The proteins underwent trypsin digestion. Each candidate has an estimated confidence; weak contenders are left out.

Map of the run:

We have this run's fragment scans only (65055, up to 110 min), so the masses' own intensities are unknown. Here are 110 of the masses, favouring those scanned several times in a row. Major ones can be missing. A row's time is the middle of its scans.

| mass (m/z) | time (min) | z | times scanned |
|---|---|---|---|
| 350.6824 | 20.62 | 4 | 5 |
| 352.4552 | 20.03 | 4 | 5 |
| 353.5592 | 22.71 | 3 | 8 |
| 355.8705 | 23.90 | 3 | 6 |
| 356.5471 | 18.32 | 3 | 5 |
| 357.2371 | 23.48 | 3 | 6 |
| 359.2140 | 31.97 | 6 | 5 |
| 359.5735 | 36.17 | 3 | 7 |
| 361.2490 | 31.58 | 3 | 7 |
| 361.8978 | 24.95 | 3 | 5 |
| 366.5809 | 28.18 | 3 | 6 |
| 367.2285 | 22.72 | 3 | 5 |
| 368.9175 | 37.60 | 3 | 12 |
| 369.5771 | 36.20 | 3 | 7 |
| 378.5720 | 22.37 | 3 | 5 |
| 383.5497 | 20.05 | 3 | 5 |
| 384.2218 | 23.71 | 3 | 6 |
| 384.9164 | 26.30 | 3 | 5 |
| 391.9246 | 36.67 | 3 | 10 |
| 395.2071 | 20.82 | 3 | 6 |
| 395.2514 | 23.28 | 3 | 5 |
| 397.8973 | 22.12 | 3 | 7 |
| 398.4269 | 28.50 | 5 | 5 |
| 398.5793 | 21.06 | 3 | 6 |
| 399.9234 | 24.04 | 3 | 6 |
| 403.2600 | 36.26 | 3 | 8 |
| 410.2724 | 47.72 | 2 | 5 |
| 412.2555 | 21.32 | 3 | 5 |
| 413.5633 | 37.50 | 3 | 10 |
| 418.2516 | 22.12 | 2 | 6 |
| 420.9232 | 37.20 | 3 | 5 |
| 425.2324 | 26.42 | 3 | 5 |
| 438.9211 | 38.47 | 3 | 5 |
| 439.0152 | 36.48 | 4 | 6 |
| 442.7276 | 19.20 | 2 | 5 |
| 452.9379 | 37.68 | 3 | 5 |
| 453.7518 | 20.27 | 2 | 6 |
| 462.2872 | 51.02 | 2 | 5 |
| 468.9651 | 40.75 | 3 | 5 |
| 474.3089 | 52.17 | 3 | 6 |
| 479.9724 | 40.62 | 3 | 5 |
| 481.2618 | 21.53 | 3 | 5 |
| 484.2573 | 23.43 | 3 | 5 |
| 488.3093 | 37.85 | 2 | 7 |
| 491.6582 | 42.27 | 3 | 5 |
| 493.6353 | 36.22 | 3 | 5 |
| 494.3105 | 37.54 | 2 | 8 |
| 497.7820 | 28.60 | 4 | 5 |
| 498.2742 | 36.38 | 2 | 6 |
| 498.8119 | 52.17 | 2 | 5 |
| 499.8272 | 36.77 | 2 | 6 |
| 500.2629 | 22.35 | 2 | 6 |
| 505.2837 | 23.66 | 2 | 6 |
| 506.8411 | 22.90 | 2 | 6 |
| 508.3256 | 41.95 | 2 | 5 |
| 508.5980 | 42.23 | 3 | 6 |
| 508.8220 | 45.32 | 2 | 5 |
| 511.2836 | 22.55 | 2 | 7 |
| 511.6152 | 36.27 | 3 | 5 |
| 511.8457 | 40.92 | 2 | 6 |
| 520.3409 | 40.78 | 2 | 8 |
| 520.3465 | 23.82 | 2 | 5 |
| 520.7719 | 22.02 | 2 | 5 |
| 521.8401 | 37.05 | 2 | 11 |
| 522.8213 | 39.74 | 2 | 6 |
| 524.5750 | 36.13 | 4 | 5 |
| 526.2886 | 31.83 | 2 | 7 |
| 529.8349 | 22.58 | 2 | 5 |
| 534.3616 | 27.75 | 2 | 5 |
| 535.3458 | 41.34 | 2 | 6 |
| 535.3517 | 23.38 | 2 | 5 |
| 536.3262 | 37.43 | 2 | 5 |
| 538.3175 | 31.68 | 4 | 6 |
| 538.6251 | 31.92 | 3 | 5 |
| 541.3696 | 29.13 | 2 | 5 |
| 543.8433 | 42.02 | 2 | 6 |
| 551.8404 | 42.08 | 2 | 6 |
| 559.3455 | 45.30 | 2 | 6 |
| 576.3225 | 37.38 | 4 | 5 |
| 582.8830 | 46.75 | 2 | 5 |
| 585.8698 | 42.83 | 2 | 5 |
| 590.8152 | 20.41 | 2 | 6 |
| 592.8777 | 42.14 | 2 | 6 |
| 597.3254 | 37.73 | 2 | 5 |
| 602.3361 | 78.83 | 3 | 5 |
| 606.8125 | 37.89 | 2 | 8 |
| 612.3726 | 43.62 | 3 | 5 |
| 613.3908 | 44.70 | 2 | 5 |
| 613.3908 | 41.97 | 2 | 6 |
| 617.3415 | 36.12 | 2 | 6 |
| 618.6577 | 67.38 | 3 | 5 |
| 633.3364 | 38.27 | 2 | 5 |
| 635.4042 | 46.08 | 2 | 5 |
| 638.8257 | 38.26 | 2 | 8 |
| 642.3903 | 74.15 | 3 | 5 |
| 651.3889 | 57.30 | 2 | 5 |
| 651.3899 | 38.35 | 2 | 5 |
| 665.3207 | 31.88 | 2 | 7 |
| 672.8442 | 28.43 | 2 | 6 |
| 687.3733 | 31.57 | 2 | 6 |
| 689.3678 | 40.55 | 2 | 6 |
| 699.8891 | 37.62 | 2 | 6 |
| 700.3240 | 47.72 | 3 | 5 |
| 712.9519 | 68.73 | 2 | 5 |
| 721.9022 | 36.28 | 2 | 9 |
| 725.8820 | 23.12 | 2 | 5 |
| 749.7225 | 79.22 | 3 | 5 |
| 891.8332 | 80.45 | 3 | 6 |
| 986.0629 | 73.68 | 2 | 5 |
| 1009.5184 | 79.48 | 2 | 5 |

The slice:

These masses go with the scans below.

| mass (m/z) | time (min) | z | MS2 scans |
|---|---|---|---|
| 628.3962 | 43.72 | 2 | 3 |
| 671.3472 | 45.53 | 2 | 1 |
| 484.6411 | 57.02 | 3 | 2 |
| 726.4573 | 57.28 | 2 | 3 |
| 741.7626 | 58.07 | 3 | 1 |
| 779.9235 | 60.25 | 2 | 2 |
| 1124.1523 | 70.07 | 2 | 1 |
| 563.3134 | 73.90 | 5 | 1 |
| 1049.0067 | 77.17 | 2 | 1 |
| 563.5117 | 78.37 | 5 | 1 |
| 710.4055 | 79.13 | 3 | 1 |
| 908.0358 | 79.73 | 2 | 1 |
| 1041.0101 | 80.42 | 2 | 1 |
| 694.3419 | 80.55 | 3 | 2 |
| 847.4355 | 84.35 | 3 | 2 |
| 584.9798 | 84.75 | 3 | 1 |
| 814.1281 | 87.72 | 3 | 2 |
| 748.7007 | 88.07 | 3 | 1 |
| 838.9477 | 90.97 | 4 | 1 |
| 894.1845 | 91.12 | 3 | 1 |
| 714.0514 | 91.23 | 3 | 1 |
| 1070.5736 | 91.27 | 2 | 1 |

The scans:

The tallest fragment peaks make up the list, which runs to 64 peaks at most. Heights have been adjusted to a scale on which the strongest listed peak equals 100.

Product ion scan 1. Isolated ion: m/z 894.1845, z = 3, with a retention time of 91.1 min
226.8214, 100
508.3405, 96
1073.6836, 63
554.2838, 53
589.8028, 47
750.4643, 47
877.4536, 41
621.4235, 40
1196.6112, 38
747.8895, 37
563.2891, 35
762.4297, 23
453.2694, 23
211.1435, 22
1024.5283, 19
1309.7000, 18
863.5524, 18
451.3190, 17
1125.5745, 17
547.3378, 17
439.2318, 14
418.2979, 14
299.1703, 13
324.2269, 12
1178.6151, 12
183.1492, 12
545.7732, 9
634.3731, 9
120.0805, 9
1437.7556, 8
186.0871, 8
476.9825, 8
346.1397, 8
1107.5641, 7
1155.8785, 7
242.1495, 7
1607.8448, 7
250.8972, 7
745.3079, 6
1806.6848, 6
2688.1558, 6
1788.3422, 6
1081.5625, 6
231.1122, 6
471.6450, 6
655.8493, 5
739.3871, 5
Assigned peaks: 451.3190: y1 | 508.3405: y2 | 621.4235: y3 | 750.4643: y4 | 863.5524: y5 | 1073.6836: y7 | 418.2979: b1 | 547.3378: b2 | 634.3731: b3 | 762.4297: b4 | 877.4536: b5 | 1024.5283: b6 | 1125.5745: b7 | 1196.6112: b8 | 1309.7000: b9 | 1437.7556: b10 | 1607.8448: b12 | 1107.5641: b7-H2O | 183.1492: internal-LP-CO | 186.0871: internal-QG | 211.1435: internal-LP | 242.1495: internal-IQ | 299.1703: internal-IQG | 324.2269: internal-LPL | 453.2694: internal-PLIE | 120.0805: imm. F
Candidate peptides:
1) [TMTpro]-IESQDFTAIQGLPLIELGK[TMTpro] [very high]

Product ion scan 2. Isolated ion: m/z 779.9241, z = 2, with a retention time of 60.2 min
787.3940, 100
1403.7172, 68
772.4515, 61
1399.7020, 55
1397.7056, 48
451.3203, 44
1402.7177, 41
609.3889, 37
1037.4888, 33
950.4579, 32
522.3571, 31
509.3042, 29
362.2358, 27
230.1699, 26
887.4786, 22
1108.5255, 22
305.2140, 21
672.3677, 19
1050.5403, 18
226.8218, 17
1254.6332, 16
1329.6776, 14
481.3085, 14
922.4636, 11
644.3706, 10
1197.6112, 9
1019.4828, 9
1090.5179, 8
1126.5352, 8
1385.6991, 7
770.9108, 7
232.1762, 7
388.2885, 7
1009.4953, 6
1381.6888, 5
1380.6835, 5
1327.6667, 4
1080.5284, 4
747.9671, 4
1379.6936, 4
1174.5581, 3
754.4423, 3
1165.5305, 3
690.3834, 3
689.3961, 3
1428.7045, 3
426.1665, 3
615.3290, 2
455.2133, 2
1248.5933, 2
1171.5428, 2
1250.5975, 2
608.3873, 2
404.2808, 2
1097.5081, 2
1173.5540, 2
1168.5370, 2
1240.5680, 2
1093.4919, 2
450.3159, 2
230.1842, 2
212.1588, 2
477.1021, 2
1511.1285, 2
Assigned peaks: 451.3203: y1 | 522.3571: y2 | 609.3889: y3 | 772.4515: y4 | 887.4786: y5 | 1050.5403: y6 | 1197.6112: y7 | 362.2358: b1 | 509.3042: b2 | 672.3677: b3 | 787.3940: b4 | 950.4579: b5 | 1037.4888: b6 | 1108.5255: b7 | 754.4423: y4-H2O | 1019.4828: b6-H2O | 1090.5179: b7-H2O | 481.3085: a2 | 644.3706: a3 | 922.4636: a5 | 1009.4953: a6 | 1080.5284: a7 | 770.9108: p-H2O 2+ | 426.1665: internal-FYD | 305.2140: whole tag
Candidate peptides:
1) [TMTpro]-GFYDYSAK[TMTpro] [very high]

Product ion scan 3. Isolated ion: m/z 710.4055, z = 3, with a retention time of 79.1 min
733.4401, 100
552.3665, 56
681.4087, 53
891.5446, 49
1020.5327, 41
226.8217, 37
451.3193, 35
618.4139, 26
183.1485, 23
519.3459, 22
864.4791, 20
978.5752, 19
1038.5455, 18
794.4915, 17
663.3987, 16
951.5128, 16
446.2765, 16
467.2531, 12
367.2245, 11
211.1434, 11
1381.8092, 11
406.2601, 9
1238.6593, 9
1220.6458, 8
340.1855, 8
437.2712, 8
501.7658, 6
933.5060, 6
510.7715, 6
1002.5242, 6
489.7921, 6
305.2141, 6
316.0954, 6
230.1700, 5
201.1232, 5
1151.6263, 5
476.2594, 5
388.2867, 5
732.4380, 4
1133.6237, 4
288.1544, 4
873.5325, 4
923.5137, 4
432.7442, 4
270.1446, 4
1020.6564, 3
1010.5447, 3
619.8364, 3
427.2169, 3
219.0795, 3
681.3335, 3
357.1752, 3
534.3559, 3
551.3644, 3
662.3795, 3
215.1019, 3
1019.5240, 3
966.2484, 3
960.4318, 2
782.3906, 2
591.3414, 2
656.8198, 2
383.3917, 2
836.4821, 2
Assigned peaks: 451.3193: y1 | 552.3665: y2 | 681.4087: y3 | 794.4915: y4 | 891.5446: y5 | 446.2765: y5 2+ | 978.5752: y6 | 489.7921: y6 2+ | 406.2601: b1 | 519.3459: b2 | 618.4139: b3 | 733.4401: b4 | 864.4791: b5 | 951.5128: b6 | 1038.5455: b7 | 1151.6263: b8 | 1238.6593: b9 | 534.3559: y2-H2O | 663.3987: y3-H2O | 873.5325: y5-H2O | 437.2712: y5-H2O 2+ | 933.5060: b6-H2O | 1020.5327: b7-H2O | 1133.6237: b8-H2O | 1220.6458: b9-H2O | 836.4821: a5 | 923.5137: a6 | 1010.5447: a7 | 183.1485: internal-PI-CO | 201.1232: internal-SI | 211.1434: internal-PI | 215.1019: internal-VD | 219.0795: internal-MS | 270.1446: internal-SSI-H2O | 288.1544: internal-SSI | 340.1855: internal-PIE | 427.2169: internal-SPIE | 305.2141: whole tag
Candidate peptides:
1) [TMTpro]-TIVDMSSISPIETK[TMTpro] [very high]

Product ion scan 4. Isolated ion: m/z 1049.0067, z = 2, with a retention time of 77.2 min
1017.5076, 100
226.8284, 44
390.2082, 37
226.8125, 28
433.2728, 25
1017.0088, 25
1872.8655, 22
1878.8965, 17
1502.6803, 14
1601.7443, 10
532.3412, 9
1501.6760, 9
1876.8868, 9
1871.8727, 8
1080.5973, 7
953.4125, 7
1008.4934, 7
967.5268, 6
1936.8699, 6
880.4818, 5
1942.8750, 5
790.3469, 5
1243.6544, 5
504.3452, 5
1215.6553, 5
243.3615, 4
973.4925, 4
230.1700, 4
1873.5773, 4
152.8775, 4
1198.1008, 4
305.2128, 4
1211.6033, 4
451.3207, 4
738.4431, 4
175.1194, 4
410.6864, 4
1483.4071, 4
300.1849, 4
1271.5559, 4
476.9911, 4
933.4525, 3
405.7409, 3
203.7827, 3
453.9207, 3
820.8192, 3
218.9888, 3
Assigned peaks: 175.1194: y1 | 390.2082: y4 | 433.2728: b1 | 532.3412: b2 | 880.4818: b5 | 1080.5973: b7 | 1243.6544: b8 | 790.3469: y8-CH4SO | 953.4125: y9-CH4SO | 1501.6760: y14-CH4SO | 504.3452: a2 | 1017.0088: p-CH4SO 2+ | 305.2128: whole tag | 1502.6803: y14-CH4SO 13C
Candidate peptides:
1) [TMTpro]-QVSFNSIYM[Oxidation]MADSGAR [low]
2) [TMTpro]-QVSFNSIYMM[Oxidation]ADSGAR [low]
Positional isomers that this scan does not fully resolve.

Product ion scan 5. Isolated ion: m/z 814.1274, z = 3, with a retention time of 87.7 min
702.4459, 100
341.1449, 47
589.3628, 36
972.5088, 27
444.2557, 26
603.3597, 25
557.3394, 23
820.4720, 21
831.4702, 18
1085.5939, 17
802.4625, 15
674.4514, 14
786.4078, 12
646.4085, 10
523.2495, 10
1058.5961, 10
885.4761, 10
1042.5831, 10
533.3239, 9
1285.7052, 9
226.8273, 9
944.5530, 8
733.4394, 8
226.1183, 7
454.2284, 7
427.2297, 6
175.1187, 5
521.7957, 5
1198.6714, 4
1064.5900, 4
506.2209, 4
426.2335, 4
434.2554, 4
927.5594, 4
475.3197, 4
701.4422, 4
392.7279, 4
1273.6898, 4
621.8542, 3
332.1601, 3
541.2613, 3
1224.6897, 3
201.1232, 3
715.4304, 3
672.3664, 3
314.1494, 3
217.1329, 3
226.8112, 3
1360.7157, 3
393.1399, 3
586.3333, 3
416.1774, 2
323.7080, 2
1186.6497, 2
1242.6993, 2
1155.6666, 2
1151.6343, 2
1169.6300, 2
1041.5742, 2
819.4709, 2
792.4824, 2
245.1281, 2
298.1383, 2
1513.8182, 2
Assigned peaks: 175.1187: y1 | 444.2557: y4 | 557.3394: y5 | 672.3664: y6 | 786.4078: y7 | 885.4761: y8 | 972.5088: y9 | 1085.5939: y10 | 1198.6714: y11 | 1285.7052: y12 | 1513.8182: y14 | 475.3197: b2 | 589.3628: b3 | 702.4459: b4 | 927.5594: b6 | 1042.5831: b7 | 1155.6666: b8 | 1242.6993: b9 | 427.2297: y4-NH3 | 1224.6897: b9-H2O | 674.4514: a4 | 201.1232: internal-IS | 226.1183: internal-PQ | 341.1449: internal-PQD | 416.1774: internal-SVND | 454.2284: internal-IPQD | 541.2613: internal-PQDIS
Candidate peptides:
1) [TMTpro]-GLNIPQDISLISVNDIPTAR [very high]

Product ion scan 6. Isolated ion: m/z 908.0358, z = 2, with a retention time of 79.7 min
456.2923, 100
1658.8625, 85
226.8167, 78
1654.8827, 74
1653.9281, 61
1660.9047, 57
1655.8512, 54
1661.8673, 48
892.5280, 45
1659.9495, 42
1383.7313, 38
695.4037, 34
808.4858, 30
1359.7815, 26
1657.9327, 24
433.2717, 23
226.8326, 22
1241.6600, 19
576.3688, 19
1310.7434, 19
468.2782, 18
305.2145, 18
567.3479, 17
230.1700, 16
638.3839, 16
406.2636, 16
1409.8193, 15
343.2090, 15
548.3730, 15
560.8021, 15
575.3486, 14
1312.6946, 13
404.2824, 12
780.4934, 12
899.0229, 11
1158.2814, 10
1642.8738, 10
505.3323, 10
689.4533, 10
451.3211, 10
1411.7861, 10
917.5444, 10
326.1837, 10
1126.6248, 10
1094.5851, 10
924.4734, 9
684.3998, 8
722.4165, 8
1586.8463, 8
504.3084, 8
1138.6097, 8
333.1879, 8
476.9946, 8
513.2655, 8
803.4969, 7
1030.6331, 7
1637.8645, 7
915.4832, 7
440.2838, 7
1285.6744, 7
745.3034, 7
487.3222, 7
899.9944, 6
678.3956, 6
Assigned peaks: 343.2090: y3 | 456.2923: y4 | 684.3998: y6 | 1126.6248: y10 | 1310.7434: y12 | 1409.8193: y13 | 406.2636: b1 | 505.3323: b2 | 576.3688: b3 | 689.4533: b4 | 803.4969: b5 | 917.5444: b6 | 1030.6331: b7 | 1359.7815: b10 | 326.1837: y3-NH3 | 487.3222: b2-H2O | 548.3730: a3 | 899.0229: p-H2O 2+ | 305.2145: whole tag
Candidate peptides:
1) [TMTpro]-TVALNNITLDIPAR [very high]
Further peaks fit a co-eluting peptide: [TMTpro]-QAAFSDTIFVVGTR [z=2] - 333.1879: y3 | 504.3084: b2 | 575.3486: b3 | 678.3956: y6 | 722.4165: b4 | 892.5280: y8 | 924.4734: b6 | 1094.5851: y10 | 1138.6097: b8 | 1241.6600: y11 | 1285.6744: b9 | 1312.6946: y12 | 1383.7313: y13

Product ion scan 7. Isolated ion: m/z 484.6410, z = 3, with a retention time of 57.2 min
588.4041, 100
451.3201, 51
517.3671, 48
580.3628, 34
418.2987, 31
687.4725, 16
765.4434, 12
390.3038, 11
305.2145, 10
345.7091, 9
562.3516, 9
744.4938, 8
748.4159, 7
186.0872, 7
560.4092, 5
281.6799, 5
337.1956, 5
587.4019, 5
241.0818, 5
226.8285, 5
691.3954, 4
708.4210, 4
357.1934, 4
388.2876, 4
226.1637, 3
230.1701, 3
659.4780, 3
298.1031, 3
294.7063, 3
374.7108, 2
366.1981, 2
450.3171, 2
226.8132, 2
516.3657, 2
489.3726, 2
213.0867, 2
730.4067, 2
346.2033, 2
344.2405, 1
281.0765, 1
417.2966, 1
Assigned peaks: 451.3201: y1 | 226.1637: y1 2+ | 580.3628: y2 | 708.4210: y3 | 765.4434: y4 | 418.2987: b1 | 517.3671: b2 | 588.4041: b3 | 687.4725: b4 | 744.4938: b5 | 562.3516: y2-H2O | 281.6799: y2-H2O 2+ | 691.3954: y3-NH3 | 345.7091: y3-H2O 2+ | 346.2033: y3-NH3 2+ | 748.4159: y4-NH3 | 374.7108: y4-NH3 2+ | 390.3038: a1 | 489.3726: a2 | 560.4092: a3 | 659.4780: a4 | 186.0872: internal-GQ | 305.2145: whole tag
Candidate peptides:
1) [TMTpro]-IVAVGQEK[TMTpro] [very high]

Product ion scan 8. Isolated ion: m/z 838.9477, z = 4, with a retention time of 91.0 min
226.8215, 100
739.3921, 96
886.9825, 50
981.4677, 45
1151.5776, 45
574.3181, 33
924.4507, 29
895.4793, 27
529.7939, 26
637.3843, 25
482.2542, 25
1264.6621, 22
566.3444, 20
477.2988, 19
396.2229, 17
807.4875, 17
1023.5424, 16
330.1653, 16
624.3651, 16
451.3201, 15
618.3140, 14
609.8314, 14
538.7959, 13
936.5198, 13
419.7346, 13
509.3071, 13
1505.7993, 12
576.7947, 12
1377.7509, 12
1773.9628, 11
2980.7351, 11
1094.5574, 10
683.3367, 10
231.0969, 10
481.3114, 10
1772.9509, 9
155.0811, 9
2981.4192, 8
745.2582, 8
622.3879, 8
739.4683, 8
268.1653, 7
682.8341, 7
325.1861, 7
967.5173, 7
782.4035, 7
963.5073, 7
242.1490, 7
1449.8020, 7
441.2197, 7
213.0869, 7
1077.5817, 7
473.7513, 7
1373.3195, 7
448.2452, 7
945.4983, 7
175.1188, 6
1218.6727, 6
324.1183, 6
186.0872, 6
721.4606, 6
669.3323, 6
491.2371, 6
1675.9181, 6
Assigned peaks: 175.1188: y1 | 441.2197: y3 | 669.3323: y5 | 924.4507: y8 | 981.4677: y9 | 491.2371: y9 2+ | 1094.5574: y10 | 1151.5776: y11 | 1264.6621: y12 | 1377.7509: y13 | 1505.7993: y15 | 1675.9181: y17 | 1772.9509: y18 | 886.9825: y18 2+ | 936.5198: y19 2+ | 477.2988: b2 | 624.3651: b3 | 739.3921: b4 | 895.4793: b6 | 1023.5424: b7 | 155.0811: internal-PG | 186.0872: internal-GQ | 213.0869: internal-ET-H2O | 231.0969: internal-ET | 242.1490: internal-IGA | 268.1653: internal-PGI | 325.1861: internal-PGIG | 330.1653: internal-TEV | 396.2229: internal-PGIGA | 509.3071: internal-PGIGAL | 1773.9628: y18 13C
Candidate peptides:
1) [TMTpro]-TAFDVGQETEVVPGIGALLGLGPSAVEHER [very high]

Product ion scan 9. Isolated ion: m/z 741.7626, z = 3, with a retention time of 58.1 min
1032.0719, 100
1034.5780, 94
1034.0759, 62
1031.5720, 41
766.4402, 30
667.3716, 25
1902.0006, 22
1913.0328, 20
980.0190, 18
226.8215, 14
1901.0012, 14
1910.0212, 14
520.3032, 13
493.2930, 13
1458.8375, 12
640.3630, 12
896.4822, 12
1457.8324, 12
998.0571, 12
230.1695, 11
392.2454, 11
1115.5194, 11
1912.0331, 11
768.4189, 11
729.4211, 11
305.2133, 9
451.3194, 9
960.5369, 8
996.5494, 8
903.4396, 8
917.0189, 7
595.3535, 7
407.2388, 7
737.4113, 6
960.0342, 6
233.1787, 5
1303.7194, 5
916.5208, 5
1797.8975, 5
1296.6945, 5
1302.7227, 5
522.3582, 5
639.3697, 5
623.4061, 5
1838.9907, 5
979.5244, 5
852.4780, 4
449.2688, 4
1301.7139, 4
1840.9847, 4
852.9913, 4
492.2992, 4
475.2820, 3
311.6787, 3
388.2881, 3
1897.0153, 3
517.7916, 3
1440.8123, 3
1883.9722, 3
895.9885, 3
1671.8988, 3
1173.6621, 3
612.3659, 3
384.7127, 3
Assigned peaks: 451.3194: y1 | 522.3582: y2 | 623.4061: y3 | 1034.5780: y7 | 517.7916: y7 2+ | 1457.8324: y11 | 729.4211: y11 2+ | 916.5208: y15 2+ | 392.2454: b1 | 449.2688: b2 | 520.3032: b3 | 667.3716: b4 | 766.4402: b5 | 595.3535: b9 2+ | 1173.6621: y8-NH3 | 1440.8123: y11-NH3 | 305.2133: whole tag | 917.0189: y15 2+ 13C | 1458.8375: y11 13C
Candidate peptides:
1) [TMTpro]-SGAFVPGIRPGEQTAK[TMTpro] [very high]

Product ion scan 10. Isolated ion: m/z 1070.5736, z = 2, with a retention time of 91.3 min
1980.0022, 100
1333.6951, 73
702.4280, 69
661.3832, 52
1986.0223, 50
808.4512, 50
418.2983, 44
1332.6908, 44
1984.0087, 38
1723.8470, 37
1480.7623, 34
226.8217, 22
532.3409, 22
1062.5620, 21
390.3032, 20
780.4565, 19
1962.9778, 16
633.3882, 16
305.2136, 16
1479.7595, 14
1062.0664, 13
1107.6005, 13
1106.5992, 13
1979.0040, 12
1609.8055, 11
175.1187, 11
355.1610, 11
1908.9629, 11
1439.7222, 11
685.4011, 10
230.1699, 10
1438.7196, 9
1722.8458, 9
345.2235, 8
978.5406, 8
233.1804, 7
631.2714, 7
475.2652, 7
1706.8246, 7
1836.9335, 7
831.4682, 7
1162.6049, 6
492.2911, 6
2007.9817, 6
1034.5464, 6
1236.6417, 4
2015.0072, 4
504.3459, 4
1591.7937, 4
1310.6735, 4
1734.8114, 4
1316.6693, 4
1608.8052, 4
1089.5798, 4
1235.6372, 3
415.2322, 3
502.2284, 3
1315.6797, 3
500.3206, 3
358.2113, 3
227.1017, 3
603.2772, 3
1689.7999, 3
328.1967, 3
Assigned peaks: 175.1187: y1 | 345.2235: y3 | 492.2911: y4 | 702.4280: y6 | 831.4682: y7 | 978.5406: y8 | 1106.5992: y9 | 1235.6372: y10 | 1332.6908: y11 | 1479.7595: y12 | 1608.8052: y13 | 1722.8458: y14 | 418.2983: b1 | 532.3409: b2 | 661.3832: b3 | 808.4512: b4 | 1034.5464: b6 | 1162.6049: b7 | 1438.7196: b9 | 328.1967: y3-NH3 | 475.2652: y4-NH3 | 685.4011: y6-NH3 | 1089.5798: y9-NH3 | 390.3032: a1 | 504.3459: a2 | 633.3882: a3 | 780.4565: a4 | 1062.0664: p-NH3 2+ | 227.1017: internal-PE | 355.1610: internal-PEQ | 358.2113: internal-PLF | 415.2322: internal-PLFG | 502.2284: internal-FPEQ | 631.2714: internal-PEQFE | 305.2136: whole tag | 1062.5620: p-NH3 2+ 13C | 1107.6005: y9 13C | 1236.6417: y10 13C | 1439.7222: b9 13C
Candidate peptides:
1) [TMTpro]-LNEFPEQFEPLFGLR [very high]

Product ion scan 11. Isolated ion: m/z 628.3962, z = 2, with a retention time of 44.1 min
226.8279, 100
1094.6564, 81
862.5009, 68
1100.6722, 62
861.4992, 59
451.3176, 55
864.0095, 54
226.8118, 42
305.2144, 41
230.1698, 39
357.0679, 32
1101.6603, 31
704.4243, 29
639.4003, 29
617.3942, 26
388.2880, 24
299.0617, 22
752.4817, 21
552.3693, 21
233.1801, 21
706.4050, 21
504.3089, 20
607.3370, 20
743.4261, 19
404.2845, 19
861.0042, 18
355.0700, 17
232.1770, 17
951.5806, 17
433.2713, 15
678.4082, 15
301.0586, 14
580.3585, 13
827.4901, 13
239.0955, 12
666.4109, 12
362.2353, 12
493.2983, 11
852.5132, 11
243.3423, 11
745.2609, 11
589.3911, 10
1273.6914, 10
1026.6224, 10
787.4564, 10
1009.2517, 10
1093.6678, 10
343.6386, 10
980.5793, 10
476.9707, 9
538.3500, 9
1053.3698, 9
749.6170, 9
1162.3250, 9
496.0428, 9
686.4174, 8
Assigned peaks: 451.3176: y1 | 552.3693: y2 | 639.4003: y3 | 752.4817: y4 | 362.2353: b1 | 433.2713: b2 | 504.3089: b3 | 617.3942: b4 | 704.4243: b5 | 686.4174: b5-H2O | 787.4564: b6-H2O | 305.2144: whole tag
Candidate peptides:
1) [TMTpro]-GAALSTK[TMTpro] [very high]

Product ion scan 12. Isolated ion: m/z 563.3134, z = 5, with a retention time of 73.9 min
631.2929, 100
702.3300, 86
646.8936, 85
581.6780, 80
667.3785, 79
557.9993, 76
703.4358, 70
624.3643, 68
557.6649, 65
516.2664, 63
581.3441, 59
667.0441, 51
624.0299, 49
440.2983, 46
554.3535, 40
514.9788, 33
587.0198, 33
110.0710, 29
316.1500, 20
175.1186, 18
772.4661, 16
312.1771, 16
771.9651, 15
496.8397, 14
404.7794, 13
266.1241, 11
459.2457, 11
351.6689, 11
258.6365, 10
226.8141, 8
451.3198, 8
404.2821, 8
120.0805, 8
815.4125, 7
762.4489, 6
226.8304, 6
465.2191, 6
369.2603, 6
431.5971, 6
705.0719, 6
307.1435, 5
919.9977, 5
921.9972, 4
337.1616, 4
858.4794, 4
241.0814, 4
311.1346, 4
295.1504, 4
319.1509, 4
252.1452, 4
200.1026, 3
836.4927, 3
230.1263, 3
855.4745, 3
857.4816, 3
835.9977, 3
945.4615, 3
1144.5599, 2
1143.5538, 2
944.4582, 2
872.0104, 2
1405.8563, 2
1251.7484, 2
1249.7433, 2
Assigned peaks: 175.1186: y1 | 312.1771: y2 | 459.2457: y3 | 230.1263: y3 2+ | 516.2664: y4 | 258.6365: y4 2+ | 369.2603: b1 2+ | 404.7794: b2 2+ | 440.2983: b3 2+ | 496.8397: b4 2+ | 554.3535: b5 2+ | 646.8936: b7 2+ | 1405.8563: b8 | 703.4358: b8 2+ | 771.9651: b9 2+ | 514.9788: b9 3+ | 835.9977: b10 2+ | 557.6649: b10 3+ | 581.3441: b11 3+ | 624.0299: b12 3+ | 667.0441: b13 3+ | 295.1504: y2-NH3 | 307.1435: y5-NH3 2+ | 200.1026: internal-QA | 266.1241: internal-HQ | 337.1616: internal-HQA | 465.2191: internal-HQAQ | 110.0710: imm. H | 120.0805: imm. F | 557.9993: b10 3+ 13C | 581.6780: b11 3+ 13C | 624.3643: b12 3+ 13C | 667.3785: b13 3+ 13C | 772.4661: b9 2+ 13C | 836.4927: b10 2+ 13C
Candidate peptides:
1) [TMTpro]-K[TMTpro]AAIDNAIHQAQELANGFHR [very high]

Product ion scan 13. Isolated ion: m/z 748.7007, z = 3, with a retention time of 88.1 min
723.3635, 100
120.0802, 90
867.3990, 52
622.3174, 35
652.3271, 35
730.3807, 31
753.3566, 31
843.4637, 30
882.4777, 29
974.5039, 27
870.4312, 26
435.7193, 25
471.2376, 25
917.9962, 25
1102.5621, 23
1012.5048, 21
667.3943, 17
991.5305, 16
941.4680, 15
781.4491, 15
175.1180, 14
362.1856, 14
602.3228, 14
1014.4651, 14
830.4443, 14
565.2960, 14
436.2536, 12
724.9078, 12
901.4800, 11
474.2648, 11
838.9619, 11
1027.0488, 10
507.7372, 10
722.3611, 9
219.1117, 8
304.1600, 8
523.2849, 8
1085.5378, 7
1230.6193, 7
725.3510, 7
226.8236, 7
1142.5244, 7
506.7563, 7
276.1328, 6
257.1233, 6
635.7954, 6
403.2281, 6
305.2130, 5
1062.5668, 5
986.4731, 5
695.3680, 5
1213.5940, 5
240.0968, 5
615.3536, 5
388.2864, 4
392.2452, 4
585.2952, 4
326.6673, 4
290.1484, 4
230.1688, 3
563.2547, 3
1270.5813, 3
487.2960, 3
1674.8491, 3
Assigned peaks: 175.1180: y1 | 304.1600: y2 | 403.2281: y3 | 474.2648: y4 | 602.3228: y5 | 730.3807: y6 | 843.4637: y7 | 974.5039: y8 | 1102.5621: y9 | 1230.6193: y10 | 436.2536: b1 | 565.2960: b2 | 622.3174: b3 | 753.3566: b4 | 867.3990: b5 | 1014.4651: b6 | 1142.5244: b7 | 1270.5813: b8 | 585.2952: y5-NH3 | 1085.5378: y9-NH3 | 1213.5940: y10-NH3 | 986.4731: a6 | 257.1233: internal-QQ | 276.1328: internal-FQ | 120.0802: imm. F | 305.2130: whole tag
Candidate peptides:
1) [TMTpro]-MEGMNFQQMIQQAVER [very high]

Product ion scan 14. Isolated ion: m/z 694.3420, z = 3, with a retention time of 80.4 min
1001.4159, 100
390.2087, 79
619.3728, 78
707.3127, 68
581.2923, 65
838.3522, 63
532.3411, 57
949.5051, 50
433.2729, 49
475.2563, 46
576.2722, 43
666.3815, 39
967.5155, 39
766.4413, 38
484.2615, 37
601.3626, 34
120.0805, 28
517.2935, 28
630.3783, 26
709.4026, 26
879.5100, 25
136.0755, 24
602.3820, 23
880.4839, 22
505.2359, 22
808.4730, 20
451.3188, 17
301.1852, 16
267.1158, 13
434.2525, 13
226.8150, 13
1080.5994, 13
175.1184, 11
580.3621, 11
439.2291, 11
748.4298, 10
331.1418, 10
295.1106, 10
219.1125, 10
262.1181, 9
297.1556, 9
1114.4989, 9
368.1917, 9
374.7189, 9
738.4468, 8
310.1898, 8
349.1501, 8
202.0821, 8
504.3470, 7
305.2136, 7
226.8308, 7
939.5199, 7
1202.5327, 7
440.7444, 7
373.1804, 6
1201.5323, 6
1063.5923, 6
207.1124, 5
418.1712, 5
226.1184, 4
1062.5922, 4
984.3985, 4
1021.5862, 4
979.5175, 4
Assigned peaks: 175.1184: y1 | 390.2087: y4 | 505.2359: y5 | 576.2722: y6 | 707.3127: y7 | 838.3522: y8 | 1001.4159: y9 | 1114.4989: y10 | 1201.5323: y11 | 433.2729: b1 | 532.3411: b2 | 619.3728: b3 | 766.4413: b4 | 880.4839: b5 | 967.5155: b6 | 1080.5994: b7 | 373.1804: y4-NH3 | 984.3985: y9-NH3 | 601.3626: b3-H2O | 748.4298: b4-H2O | 949.5051: b6-H2O | 1062.5922: b7-H2O | 504.3470: a2 | 738.4468: a4 | 939.5199: a6 | 202.0821: internal-NS | 262.1181: internal-FN | 267.1158: internal-YM-CO | 295.1106: internal-YM | 331.1418: internal-SFN-H2O | 349.1501: internal-SFN | 120.0805: imm. F | 136.0755: imm. Y | 305.2136: whole tag | 1063.5923: b7-H2O 13C | 1202.5327: y11 13C
Candidate peptides:
1) [TMTpro]-QVSFNSIYMMADSGAR [very high]

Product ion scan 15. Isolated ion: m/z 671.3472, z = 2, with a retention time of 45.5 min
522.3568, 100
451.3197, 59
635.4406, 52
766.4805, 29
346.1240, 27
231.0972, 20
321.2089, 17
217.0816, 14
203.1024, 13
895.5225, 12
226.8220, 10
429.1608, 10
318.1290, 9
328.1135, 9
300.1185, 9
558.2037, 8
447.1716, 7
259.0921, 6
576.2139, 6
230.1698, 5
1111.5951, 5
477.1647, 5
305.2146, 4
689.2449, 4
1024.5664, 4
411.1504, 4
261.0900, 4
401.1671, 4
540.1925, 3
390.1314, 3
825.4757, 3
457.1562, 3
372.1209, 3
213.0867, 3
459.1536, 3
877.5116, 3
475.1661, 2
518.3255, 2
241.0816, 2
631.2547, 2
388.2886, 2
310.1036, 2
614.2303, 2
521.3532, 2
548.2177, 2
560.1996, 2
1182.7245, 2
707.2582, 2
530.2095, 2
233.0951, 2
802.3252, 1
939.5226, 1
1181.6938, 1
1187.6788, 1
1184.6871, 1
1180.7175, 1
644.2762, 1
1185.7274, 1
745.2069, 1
Assigned peaks: 451.3197: y1 | 522.3568: y2 | 635.4406: y3 | 766.4805: y4 | 895.5225: y5 | 1024.5664: y6 | 1111.5951: y7 | 231.0972: b2 | 318.1290: b3 | 447.1716: b4 | 576.2139: b5 | 707.2582: b6 | 877.5116: y5-H2O | 213.0867: b2-H2O | 300.1185: b3-H2O | 429.1608: b4-H2O | 558.2037: b5-H2O | 689.2449: b6-H2O | 802.3252: b7-H2O | 203.1024: a2 | 548.2177: a5 | 217.0816: internal-ES | 233.0951: internal-EM-CO | 241.0816: internal-EE-H2O | 259.0921: internal-EE | 261.0900: internal-EM | 328.1135: internal-ESE-H2O | 346.1240: internal-ESE | 372.1209: internal-EEM-H2O | 390.1314: internal-EEM | 475.1661: internal-ESEE | 477.1647: internal-SEEM | 305.2146: whole tag
Candidate peptides:
1) TESEEMLAK[TMTpro] [very high]

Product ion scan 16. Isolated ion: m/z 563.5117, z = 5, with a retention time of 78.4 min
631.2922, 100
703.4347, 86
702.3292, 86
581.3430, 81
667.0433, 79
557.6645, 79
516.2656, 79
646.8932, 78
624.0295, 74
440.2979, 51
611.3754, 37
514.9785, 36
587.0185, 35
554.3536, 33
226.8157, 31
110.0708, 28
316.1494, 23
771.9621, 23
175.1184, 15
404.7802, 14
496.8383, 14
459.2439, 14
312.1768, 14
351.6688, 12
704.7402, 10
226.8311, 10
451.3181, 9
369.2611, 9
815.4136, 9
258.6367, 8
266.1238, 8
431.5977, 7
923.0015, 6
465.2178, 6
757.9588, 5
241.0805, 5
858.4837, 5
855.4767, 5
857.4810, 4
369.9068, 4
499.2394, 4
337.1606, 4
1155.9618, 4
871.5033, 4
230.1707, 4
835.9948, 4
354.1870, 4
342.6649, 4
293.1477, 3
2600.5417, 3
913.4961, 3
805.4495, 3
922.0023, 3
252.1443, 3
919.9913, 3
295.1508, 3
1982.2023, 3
Compared with scan 12, the neutral mass is about 0.99 Da heavier. Shared peaks include scan 12's b11 3+, b12 3+, b13 3+, y1, y2, y3, y4 and y4 2+.
Assigned peaks: 175.1184: y1 | 312.1768: y2 | 459.2439: y3 | 516.2656: y4 | 258.6367: y4 2+ | 631.2922: y5 | 316.1494: y5 2+ | 702.3292: y6 | 351.6688: y6 2+ | 815.4136: y7 | 369.2611: b1 2+ | 404.7802: b2 2+ | 440.2979: b3 2+ | 496.8383: b4 2+ | 554.3536: b5 2+ | 611.3754: b6 2+ | 646.8932: b7 2+ | 703.4347: b8 2+ | 771.9621: b9 2+ | 514.9785: b9 3+ | 835.9948: b10 2+ | 557.6645: b10 3+ | 871.5033: b11 2+ | 581.3430: b11 3+ | 624.0295: b12 3+ | 667.0433: b13 3+ | 704.7402: b14 3+ | 295.1508: y2-NH3 | 499.2394: y4-NH3 | 266.1238: internal-HQ | 337.1606: internal-HQA | 465.2178: internal-HQAQ | 110.0708: imm. H
Candidate peptides:
1) [TMTpro]-K[TMTpro]AAIDNAIHQAQELAN[Deamidated]GFHR [high]

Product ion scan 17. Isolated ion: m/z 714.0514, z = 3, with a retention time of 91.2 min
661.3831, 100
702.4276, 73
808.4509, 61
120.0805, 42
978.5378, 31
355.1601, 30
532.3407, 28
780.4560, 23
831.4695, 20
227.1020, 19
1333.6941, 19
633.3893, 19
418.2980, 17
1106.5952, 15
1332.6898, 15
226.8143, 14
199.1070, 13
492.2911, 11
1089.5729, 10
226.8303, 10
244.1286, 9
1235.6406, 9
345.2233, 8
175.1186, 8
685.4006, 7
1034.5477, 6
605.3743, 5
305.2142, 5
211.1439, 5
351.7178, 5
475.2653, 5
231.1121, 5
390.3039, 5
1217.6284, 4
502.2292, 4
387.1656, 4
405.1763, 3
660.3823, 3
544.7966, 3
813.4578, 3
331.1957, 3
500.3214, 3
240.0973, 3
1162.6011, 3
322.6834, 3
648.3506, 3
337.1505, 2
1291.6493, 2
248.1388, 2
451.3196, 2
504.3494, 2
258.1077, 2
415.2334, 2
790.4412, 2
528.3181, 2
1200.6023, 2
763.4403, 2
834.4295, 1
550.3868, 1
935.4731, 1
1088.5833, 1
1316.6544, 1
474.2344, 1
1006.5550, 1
The same neutral mass as scan 10, in a different charge state and at about the same time. Recurring here: that scan's y3, y4, y6, y7, y8, y9, y10 and y11.
Assigned peaks: 175.1186: y1 | 345.2233: y3 | 492.2911: y4 | 605.3743: y5 | 702.4276: y6 | 351.7178: y6 2+ | 831.4695: y7 | 978.5378: y8 | 1106.5952: y9 | 1235.6406: y10 | 1332.6898: y11 | 418.2980: b1 | 532.3407: b2 | 661.3831: b3 | 808.4509: b4 | 1034.5477: b6 | 1162.6011: b7 | 475.2653: y4-NH3 | 685.4006: y6-NH3 | 813.4578: y7-H2O | 1088.5833: y9-H2O | 1089.5729: y9-NH3 | 544.7966: y9-H2O 2+ | 1217.6284: y10-H2O | 790.4412: b4-H2O | 1291.6493: b8-H2O | 390.3039: a1 | 504.3494: a2 | 633.3893: a3 | 780.4560: a4 | 1006.5550: a6 | 199.1070: internal-PE-CO | 211.1439: internal-PL | 227.1020: internal-PE | 240.0973: internal-EQ-H2O | 258.1077: internal-EQ | 337.1505: internal-PEQ-H2O | 355.1601: internal-PEQ | 387.1656: internal-EQF-H2O | 405.1763: internal-EQF | 415.2334: internal-PLFG | 502.2292: internal-FPEQ | 528.3181: internal-PLFGL | 120.0805: imm. F | 305.2142: whole tag | 1333.6941: y11 13C
Candidate peptides:
1) [TMTpro]-LNEFPEQFEPLFGLR [very high]

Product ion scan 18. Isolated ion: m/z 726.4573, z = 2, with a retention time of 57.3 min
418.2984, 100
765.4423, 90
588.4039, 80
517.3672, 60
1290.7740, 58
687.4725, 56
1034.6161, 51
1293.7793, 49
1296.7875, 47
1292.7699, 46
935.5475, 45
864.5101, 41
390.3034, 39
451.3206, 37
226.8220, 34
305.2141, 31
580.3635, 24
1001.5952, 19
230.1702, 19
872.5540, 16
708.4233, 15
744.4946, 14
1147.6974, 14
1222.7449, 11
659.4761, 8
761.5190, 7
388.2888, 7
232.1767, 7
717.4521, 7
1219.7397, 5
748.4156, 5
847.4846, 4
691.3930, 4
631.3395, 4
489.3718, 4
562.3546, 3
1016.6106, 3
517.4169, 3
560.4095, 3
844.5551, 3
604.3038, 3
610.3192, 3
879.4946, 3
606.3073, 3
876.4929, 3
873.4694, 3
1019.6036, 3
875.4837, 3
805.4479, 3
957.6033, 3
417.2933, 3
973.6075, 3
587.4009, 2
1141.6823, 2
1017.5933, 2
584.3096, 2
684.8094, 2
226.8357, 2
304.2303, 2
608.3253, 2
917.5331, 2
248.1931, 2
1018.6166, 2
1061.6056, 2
Same neutral mass as scan 7, in a different charge state and at about the same time. The peaks in common include scan 7's b2, b3, b4, b5, y1, y2, y3 and y4.
Assigned peaks: 451.3206: y1 | 580.3635: y2 | 708.4233: y3 | 765.4423: y4 | 864.5101: y5 | 935.5475: y6 | 1034.6161: y7 | 418.2984: b1 | 517.3672: b2 | 588.4039: b3 | 687.4725: b4 | 744.4946: b5 | 872.5540: b6 | 1001.5952: b7 | 562.3546: y2-H2O | 691.3930: y3-NH3 | 748.4156: y4-NH3 | 847.4846: y5-NH3 | 917.5331: y6-H2O | 1016.6106: y7-H2O | 1017.5933: y7-NH3 | 390.3034: a1 | 489.3718: a2 | 560.4095: a3 | 659.4761: a4 | 844.5551: a6 | 717.4521: p-H2O 2+ | 305.2141: whole tag
Candidate peptides:
1) [TMTpro]-IVAVGQEK[TMTpro] [very high]

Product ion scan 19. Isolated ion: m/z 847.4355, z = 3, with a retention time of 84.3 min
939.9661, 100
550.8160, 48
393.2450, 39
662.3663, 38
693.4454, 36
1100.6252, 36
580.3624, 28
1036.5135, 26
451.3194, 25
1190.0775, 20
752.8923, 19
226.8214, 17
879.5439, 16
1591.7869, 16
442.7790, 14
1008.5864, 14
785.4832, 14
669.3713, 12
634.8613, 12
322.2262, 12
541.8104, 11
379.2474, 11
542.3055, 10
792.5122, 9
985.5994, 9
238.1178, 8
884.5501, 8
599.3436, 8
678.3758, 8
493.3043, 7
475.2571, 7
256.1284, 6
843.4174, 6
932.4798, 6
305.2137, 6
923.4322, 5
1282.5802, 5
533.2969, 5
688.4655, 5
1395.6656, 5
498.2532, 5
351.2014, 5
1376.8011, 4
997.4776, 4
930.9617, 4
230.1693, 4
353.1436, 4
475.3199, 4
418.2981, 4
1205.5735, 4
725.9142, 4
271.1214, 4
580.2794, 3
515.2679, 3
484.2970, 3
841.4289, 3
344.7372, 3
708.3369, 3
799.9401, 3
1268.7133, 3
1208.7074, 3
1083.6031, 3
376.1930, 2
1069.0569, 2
Assigned peaks: 376.1930: y4 | 580.2794: y6 | 708.3369: y7 | 923.4322: y9 | 1036.5135: y10 | 1282.5802: y12 | 1395.6656: y13 | 1591.7869: y15 | 939.9661: y17 2+ | 997.4776: y18 2+ | 418.2981: b1 | 662.3663: b3 | 475.2571: b5 2+ | 752.8923: b10 2+ | 930.9617: y17-H2O 2+ | 932.4798: b5-NH3 | 515.2679: b6-NH3 2+ | 841.4289: p-H2O 3+ | 305.2137: whole tag
Candidate peptides:
1) [TMTpro]-IEDMRPVLMDLSQQGFSGGR [very high]

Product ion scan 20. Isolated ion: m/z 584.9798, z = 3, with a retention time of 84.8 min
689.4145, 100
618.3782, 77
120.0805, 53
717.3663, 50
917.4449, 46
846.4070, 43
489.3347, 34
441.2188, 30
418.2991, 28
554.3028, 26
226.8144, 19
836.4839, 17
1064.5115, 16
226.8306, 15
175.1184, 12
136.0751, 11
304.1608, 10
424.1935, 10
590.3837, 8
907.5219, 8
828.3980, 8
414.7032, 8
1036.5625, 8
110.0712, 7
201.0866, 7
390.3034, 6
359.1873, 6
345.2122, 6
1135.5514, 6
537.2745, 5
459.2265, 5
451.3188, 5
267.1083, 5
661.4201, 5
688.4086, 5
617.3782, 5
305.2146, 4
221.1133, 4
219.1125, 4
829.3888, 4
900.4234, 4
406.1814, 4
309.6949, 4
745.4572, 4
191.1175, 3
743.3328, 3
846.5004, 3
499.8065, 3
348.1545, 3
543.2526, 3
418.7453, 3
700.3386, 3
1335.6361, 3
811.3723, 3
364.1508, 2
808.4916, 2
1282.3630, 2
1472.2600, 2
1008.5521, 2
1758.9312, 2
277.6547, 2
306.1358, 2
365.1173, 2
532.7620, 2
Assigned peaks: 175.1184: y1 | 304.1608: y2 | 441.2188: y3 | 221.1133: y3 2+ | 554.3028: y4 | 277.6547: y4 2+ | 717.3663: y5 | 359.1873: y5 2+ | 846.4070: y6 | 917.4449: y7 | 459.2265: y7 2+ | 1064.5115: y8 | 532.7620: y8 2+ | 1135.5514: y9 | 1335.6361: y11 | 418.2991: b1 | 489.3347: b2 | 618.3782: b3 | 689.4145: b4 | 836.4839: b5 | 907.5219: b6 | 1036.5625: b7 | 424.1935: y3-NH3 | 537.2745: y4-NH3 | 700.3386: y5-NH3 | 828.3980: y6-H2O | 829.3888: y6-NH3 | 414.7032: y6-H2O 2+ | 900.4234: y7-NH3 | 390.3034: a1 | 590.3837: a3 | 661.4201: a4 | 808.4916: a5 | 191.1175: internal-AF-CO | 201.0866: internal-AE | 219.1125: internal-AF | 267.1083: internal-HE | 348.1545: internal-EAF | 364.1508: internal-AEY | 543.2526: internal-EYLH | 110.0712: imm. H | 120.0805: imm. F | 136.0751: imm. Y | 305.2146: whole tag
Candidate peptides:
1) [TMTpro]-LAEAFAEYLHER [very high]

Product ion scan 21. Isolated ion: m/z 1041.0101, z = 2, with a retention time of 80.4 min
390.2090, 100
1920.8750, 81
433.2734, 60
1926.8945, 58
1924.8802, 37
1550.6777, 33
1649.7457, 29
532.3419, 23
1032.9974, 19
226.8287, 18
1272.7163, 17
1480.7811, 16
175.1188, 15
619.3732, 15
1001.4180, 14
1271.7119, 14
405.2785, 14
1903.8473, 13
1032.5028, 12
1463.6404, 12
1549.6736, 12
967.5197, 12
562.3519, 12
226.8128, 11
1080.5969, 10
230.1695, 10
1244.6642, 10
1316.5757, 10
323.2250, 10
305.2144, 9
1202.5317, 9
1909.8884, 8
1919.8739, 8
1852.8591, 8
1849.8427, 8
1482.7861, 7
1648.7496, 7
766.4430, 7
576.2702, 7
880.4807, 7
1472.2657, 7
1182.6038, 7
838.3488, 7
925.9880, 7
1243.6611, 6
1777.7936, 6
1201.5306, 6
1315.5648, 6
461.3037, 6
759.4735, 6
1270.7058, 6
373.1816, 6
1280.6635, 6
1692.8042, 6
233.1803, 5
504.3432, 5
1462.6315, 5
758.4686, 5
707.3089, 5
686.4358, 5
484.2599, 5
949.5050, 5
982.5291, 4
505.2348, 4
Same neutral mass as scan 14, at another charge and at about the same time. Shared peaks include that scan's y1, y4, y5, y6, y7, y8, y9 and y11.
Assigned peaks: 175.1188: y1 | 390.2090: y4 | 505.2348: y5 | 576.2702: y6 | 707.3089: y7 | 838.3488: y8 | 1001.4180: y9 | 1201.5306: y11 | 1315.5648: y12 | 1462.6315: y13 | 1549.6736: y14 | 1648.7496: y15 | 433.2734: b1 | 532.3419: b2 | 619.3732: b3 | 766.4430: b4 | 880.4807: b5 | 967.5197: b6 | 1080.5969: b7 | 1243.6611: b8 | 373.1816: y4-NH3 | 949.5050: b6-H2O | 405.2785: a1 | 504.3432: a2 | 1032.5028: p-NH3 2+ | 305.2144: whole tag | 1032.9974: p-NH3 2+ 13C | 1202.5317: y11 13C | 1244.6642: b8 13C | 1316.5757: y12 13C
Candidate peptides:
1) [TMTpro]-QVSFNSIYMMADSGAR [very high]

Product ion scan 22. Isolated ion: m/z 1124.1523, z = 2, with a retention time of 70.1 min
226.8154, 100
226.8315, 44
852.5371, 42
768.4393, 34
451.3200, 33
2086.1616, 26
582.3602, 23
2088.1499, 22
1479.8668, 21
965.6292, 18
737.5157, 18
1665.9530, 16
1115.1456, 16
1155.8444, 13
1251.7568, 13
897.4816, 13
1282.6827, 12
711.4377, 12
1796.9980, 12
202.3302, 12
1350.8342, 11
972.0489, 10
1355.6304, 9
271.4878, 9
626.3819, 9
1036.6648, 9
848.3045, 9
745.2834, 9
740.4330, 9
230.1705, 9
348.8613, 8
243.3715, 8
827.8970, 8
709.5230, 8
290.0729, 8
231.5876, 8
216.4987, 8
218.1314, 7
Assigned peaks: 451.3200: y1 | 582.3602: y2 | 768.4393: y3 | 897.4816: y4 | 1282.6827: y8 | 737.5157: b1 | 852.5371: b2 | 965.6292: b3 | 1036.6648: b4 | 1251.7568: b6 | 626.3819: b6 2+ | 1350.8342: b7 | 1479.8668: b8 | 740.4330: b8 2+ | 1665.9530: b9 | 1796.9980: b10 | 709.5230: a1 | 1115.1456: p-H2O 2+
Candidate peptides:
1) [TMTpro]-K[TMTpro]DIATNVEWMK[TMTpro] [very high]

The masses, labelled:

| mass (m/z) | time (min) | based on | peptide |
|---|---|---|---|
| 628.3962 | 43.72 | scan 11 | [TMTpro]-GAALSTK[TMTpro] |
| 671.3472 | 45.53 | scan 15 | TESEEMLAK[TMTpro] |
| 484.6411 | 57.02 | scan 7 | [TMTpro]-IVAVGQEK[TMTpro] |
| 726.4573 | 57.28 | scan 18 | [TMTpro]-IVAVGQEK[TMTpro] |
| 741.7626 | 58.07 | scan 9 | [TMTpro]-SGAFVPGIRPGEQTAK[TMTpro] |
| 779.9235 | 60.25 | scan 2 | [TMTpro]-GFYDYSAK[TMTpro] |
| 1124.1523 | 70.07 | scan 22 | [TMTpro]-K[TMTpro]DIATNVEWMK[TMTpro] |
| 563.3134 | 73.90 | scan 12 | [TMTpro]-K[TMTpro]AAIDNAIHQAQELANGFHR |
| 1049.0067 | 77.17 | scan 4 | [TMTpro]-QVSFNSIYM[Oxidation]MADSGAR (site uncertain) |
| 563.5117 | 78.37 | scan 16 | [TMTpro]-K[TMTpro]AAIDNAIHQAQELAN[Deamidated]GFHR |
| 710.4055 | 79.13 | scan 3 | [TMTpro]-TIVDMSSISPIETK[TMTpro] |
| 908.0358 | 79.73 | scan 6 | [TMTpro]-TVALNNITLDIPAR |
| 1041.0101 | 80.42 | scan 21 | [TMTpro]-QVSFNSIYMMADSGAR |
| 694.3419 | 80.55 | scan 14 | [TMTpro]-QVSFNSIYMMADSGAR |
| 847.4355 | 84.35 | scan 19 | [TMTpro]-IEDMRPVLMDLSQQGFSGGR |
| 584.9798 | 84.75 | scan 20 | [TMTpro]-LAEAFAEYLHER |
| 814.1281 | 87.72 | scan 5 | [TMTpro]-GLNIPQDISLISVNDIPTAR |
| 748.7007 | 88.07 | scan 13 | [TMTpro]-MEGMNFQQMIQQAVER |
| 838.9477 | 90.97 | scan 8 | [TMTpro]-TAFDVGQETEVVPGIGALLGLGPSAVEHER |
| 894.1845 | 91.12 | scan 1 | [TMTpro]-IESQDFTAIQGLPLIELGK[TMTpro] |
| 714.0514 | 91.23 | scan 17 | [TMTpro]-LNEFPEQFEPLFGLR |
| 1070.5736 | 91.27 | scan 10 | [TMTpro]-LNEFPEQFEPLFGLR |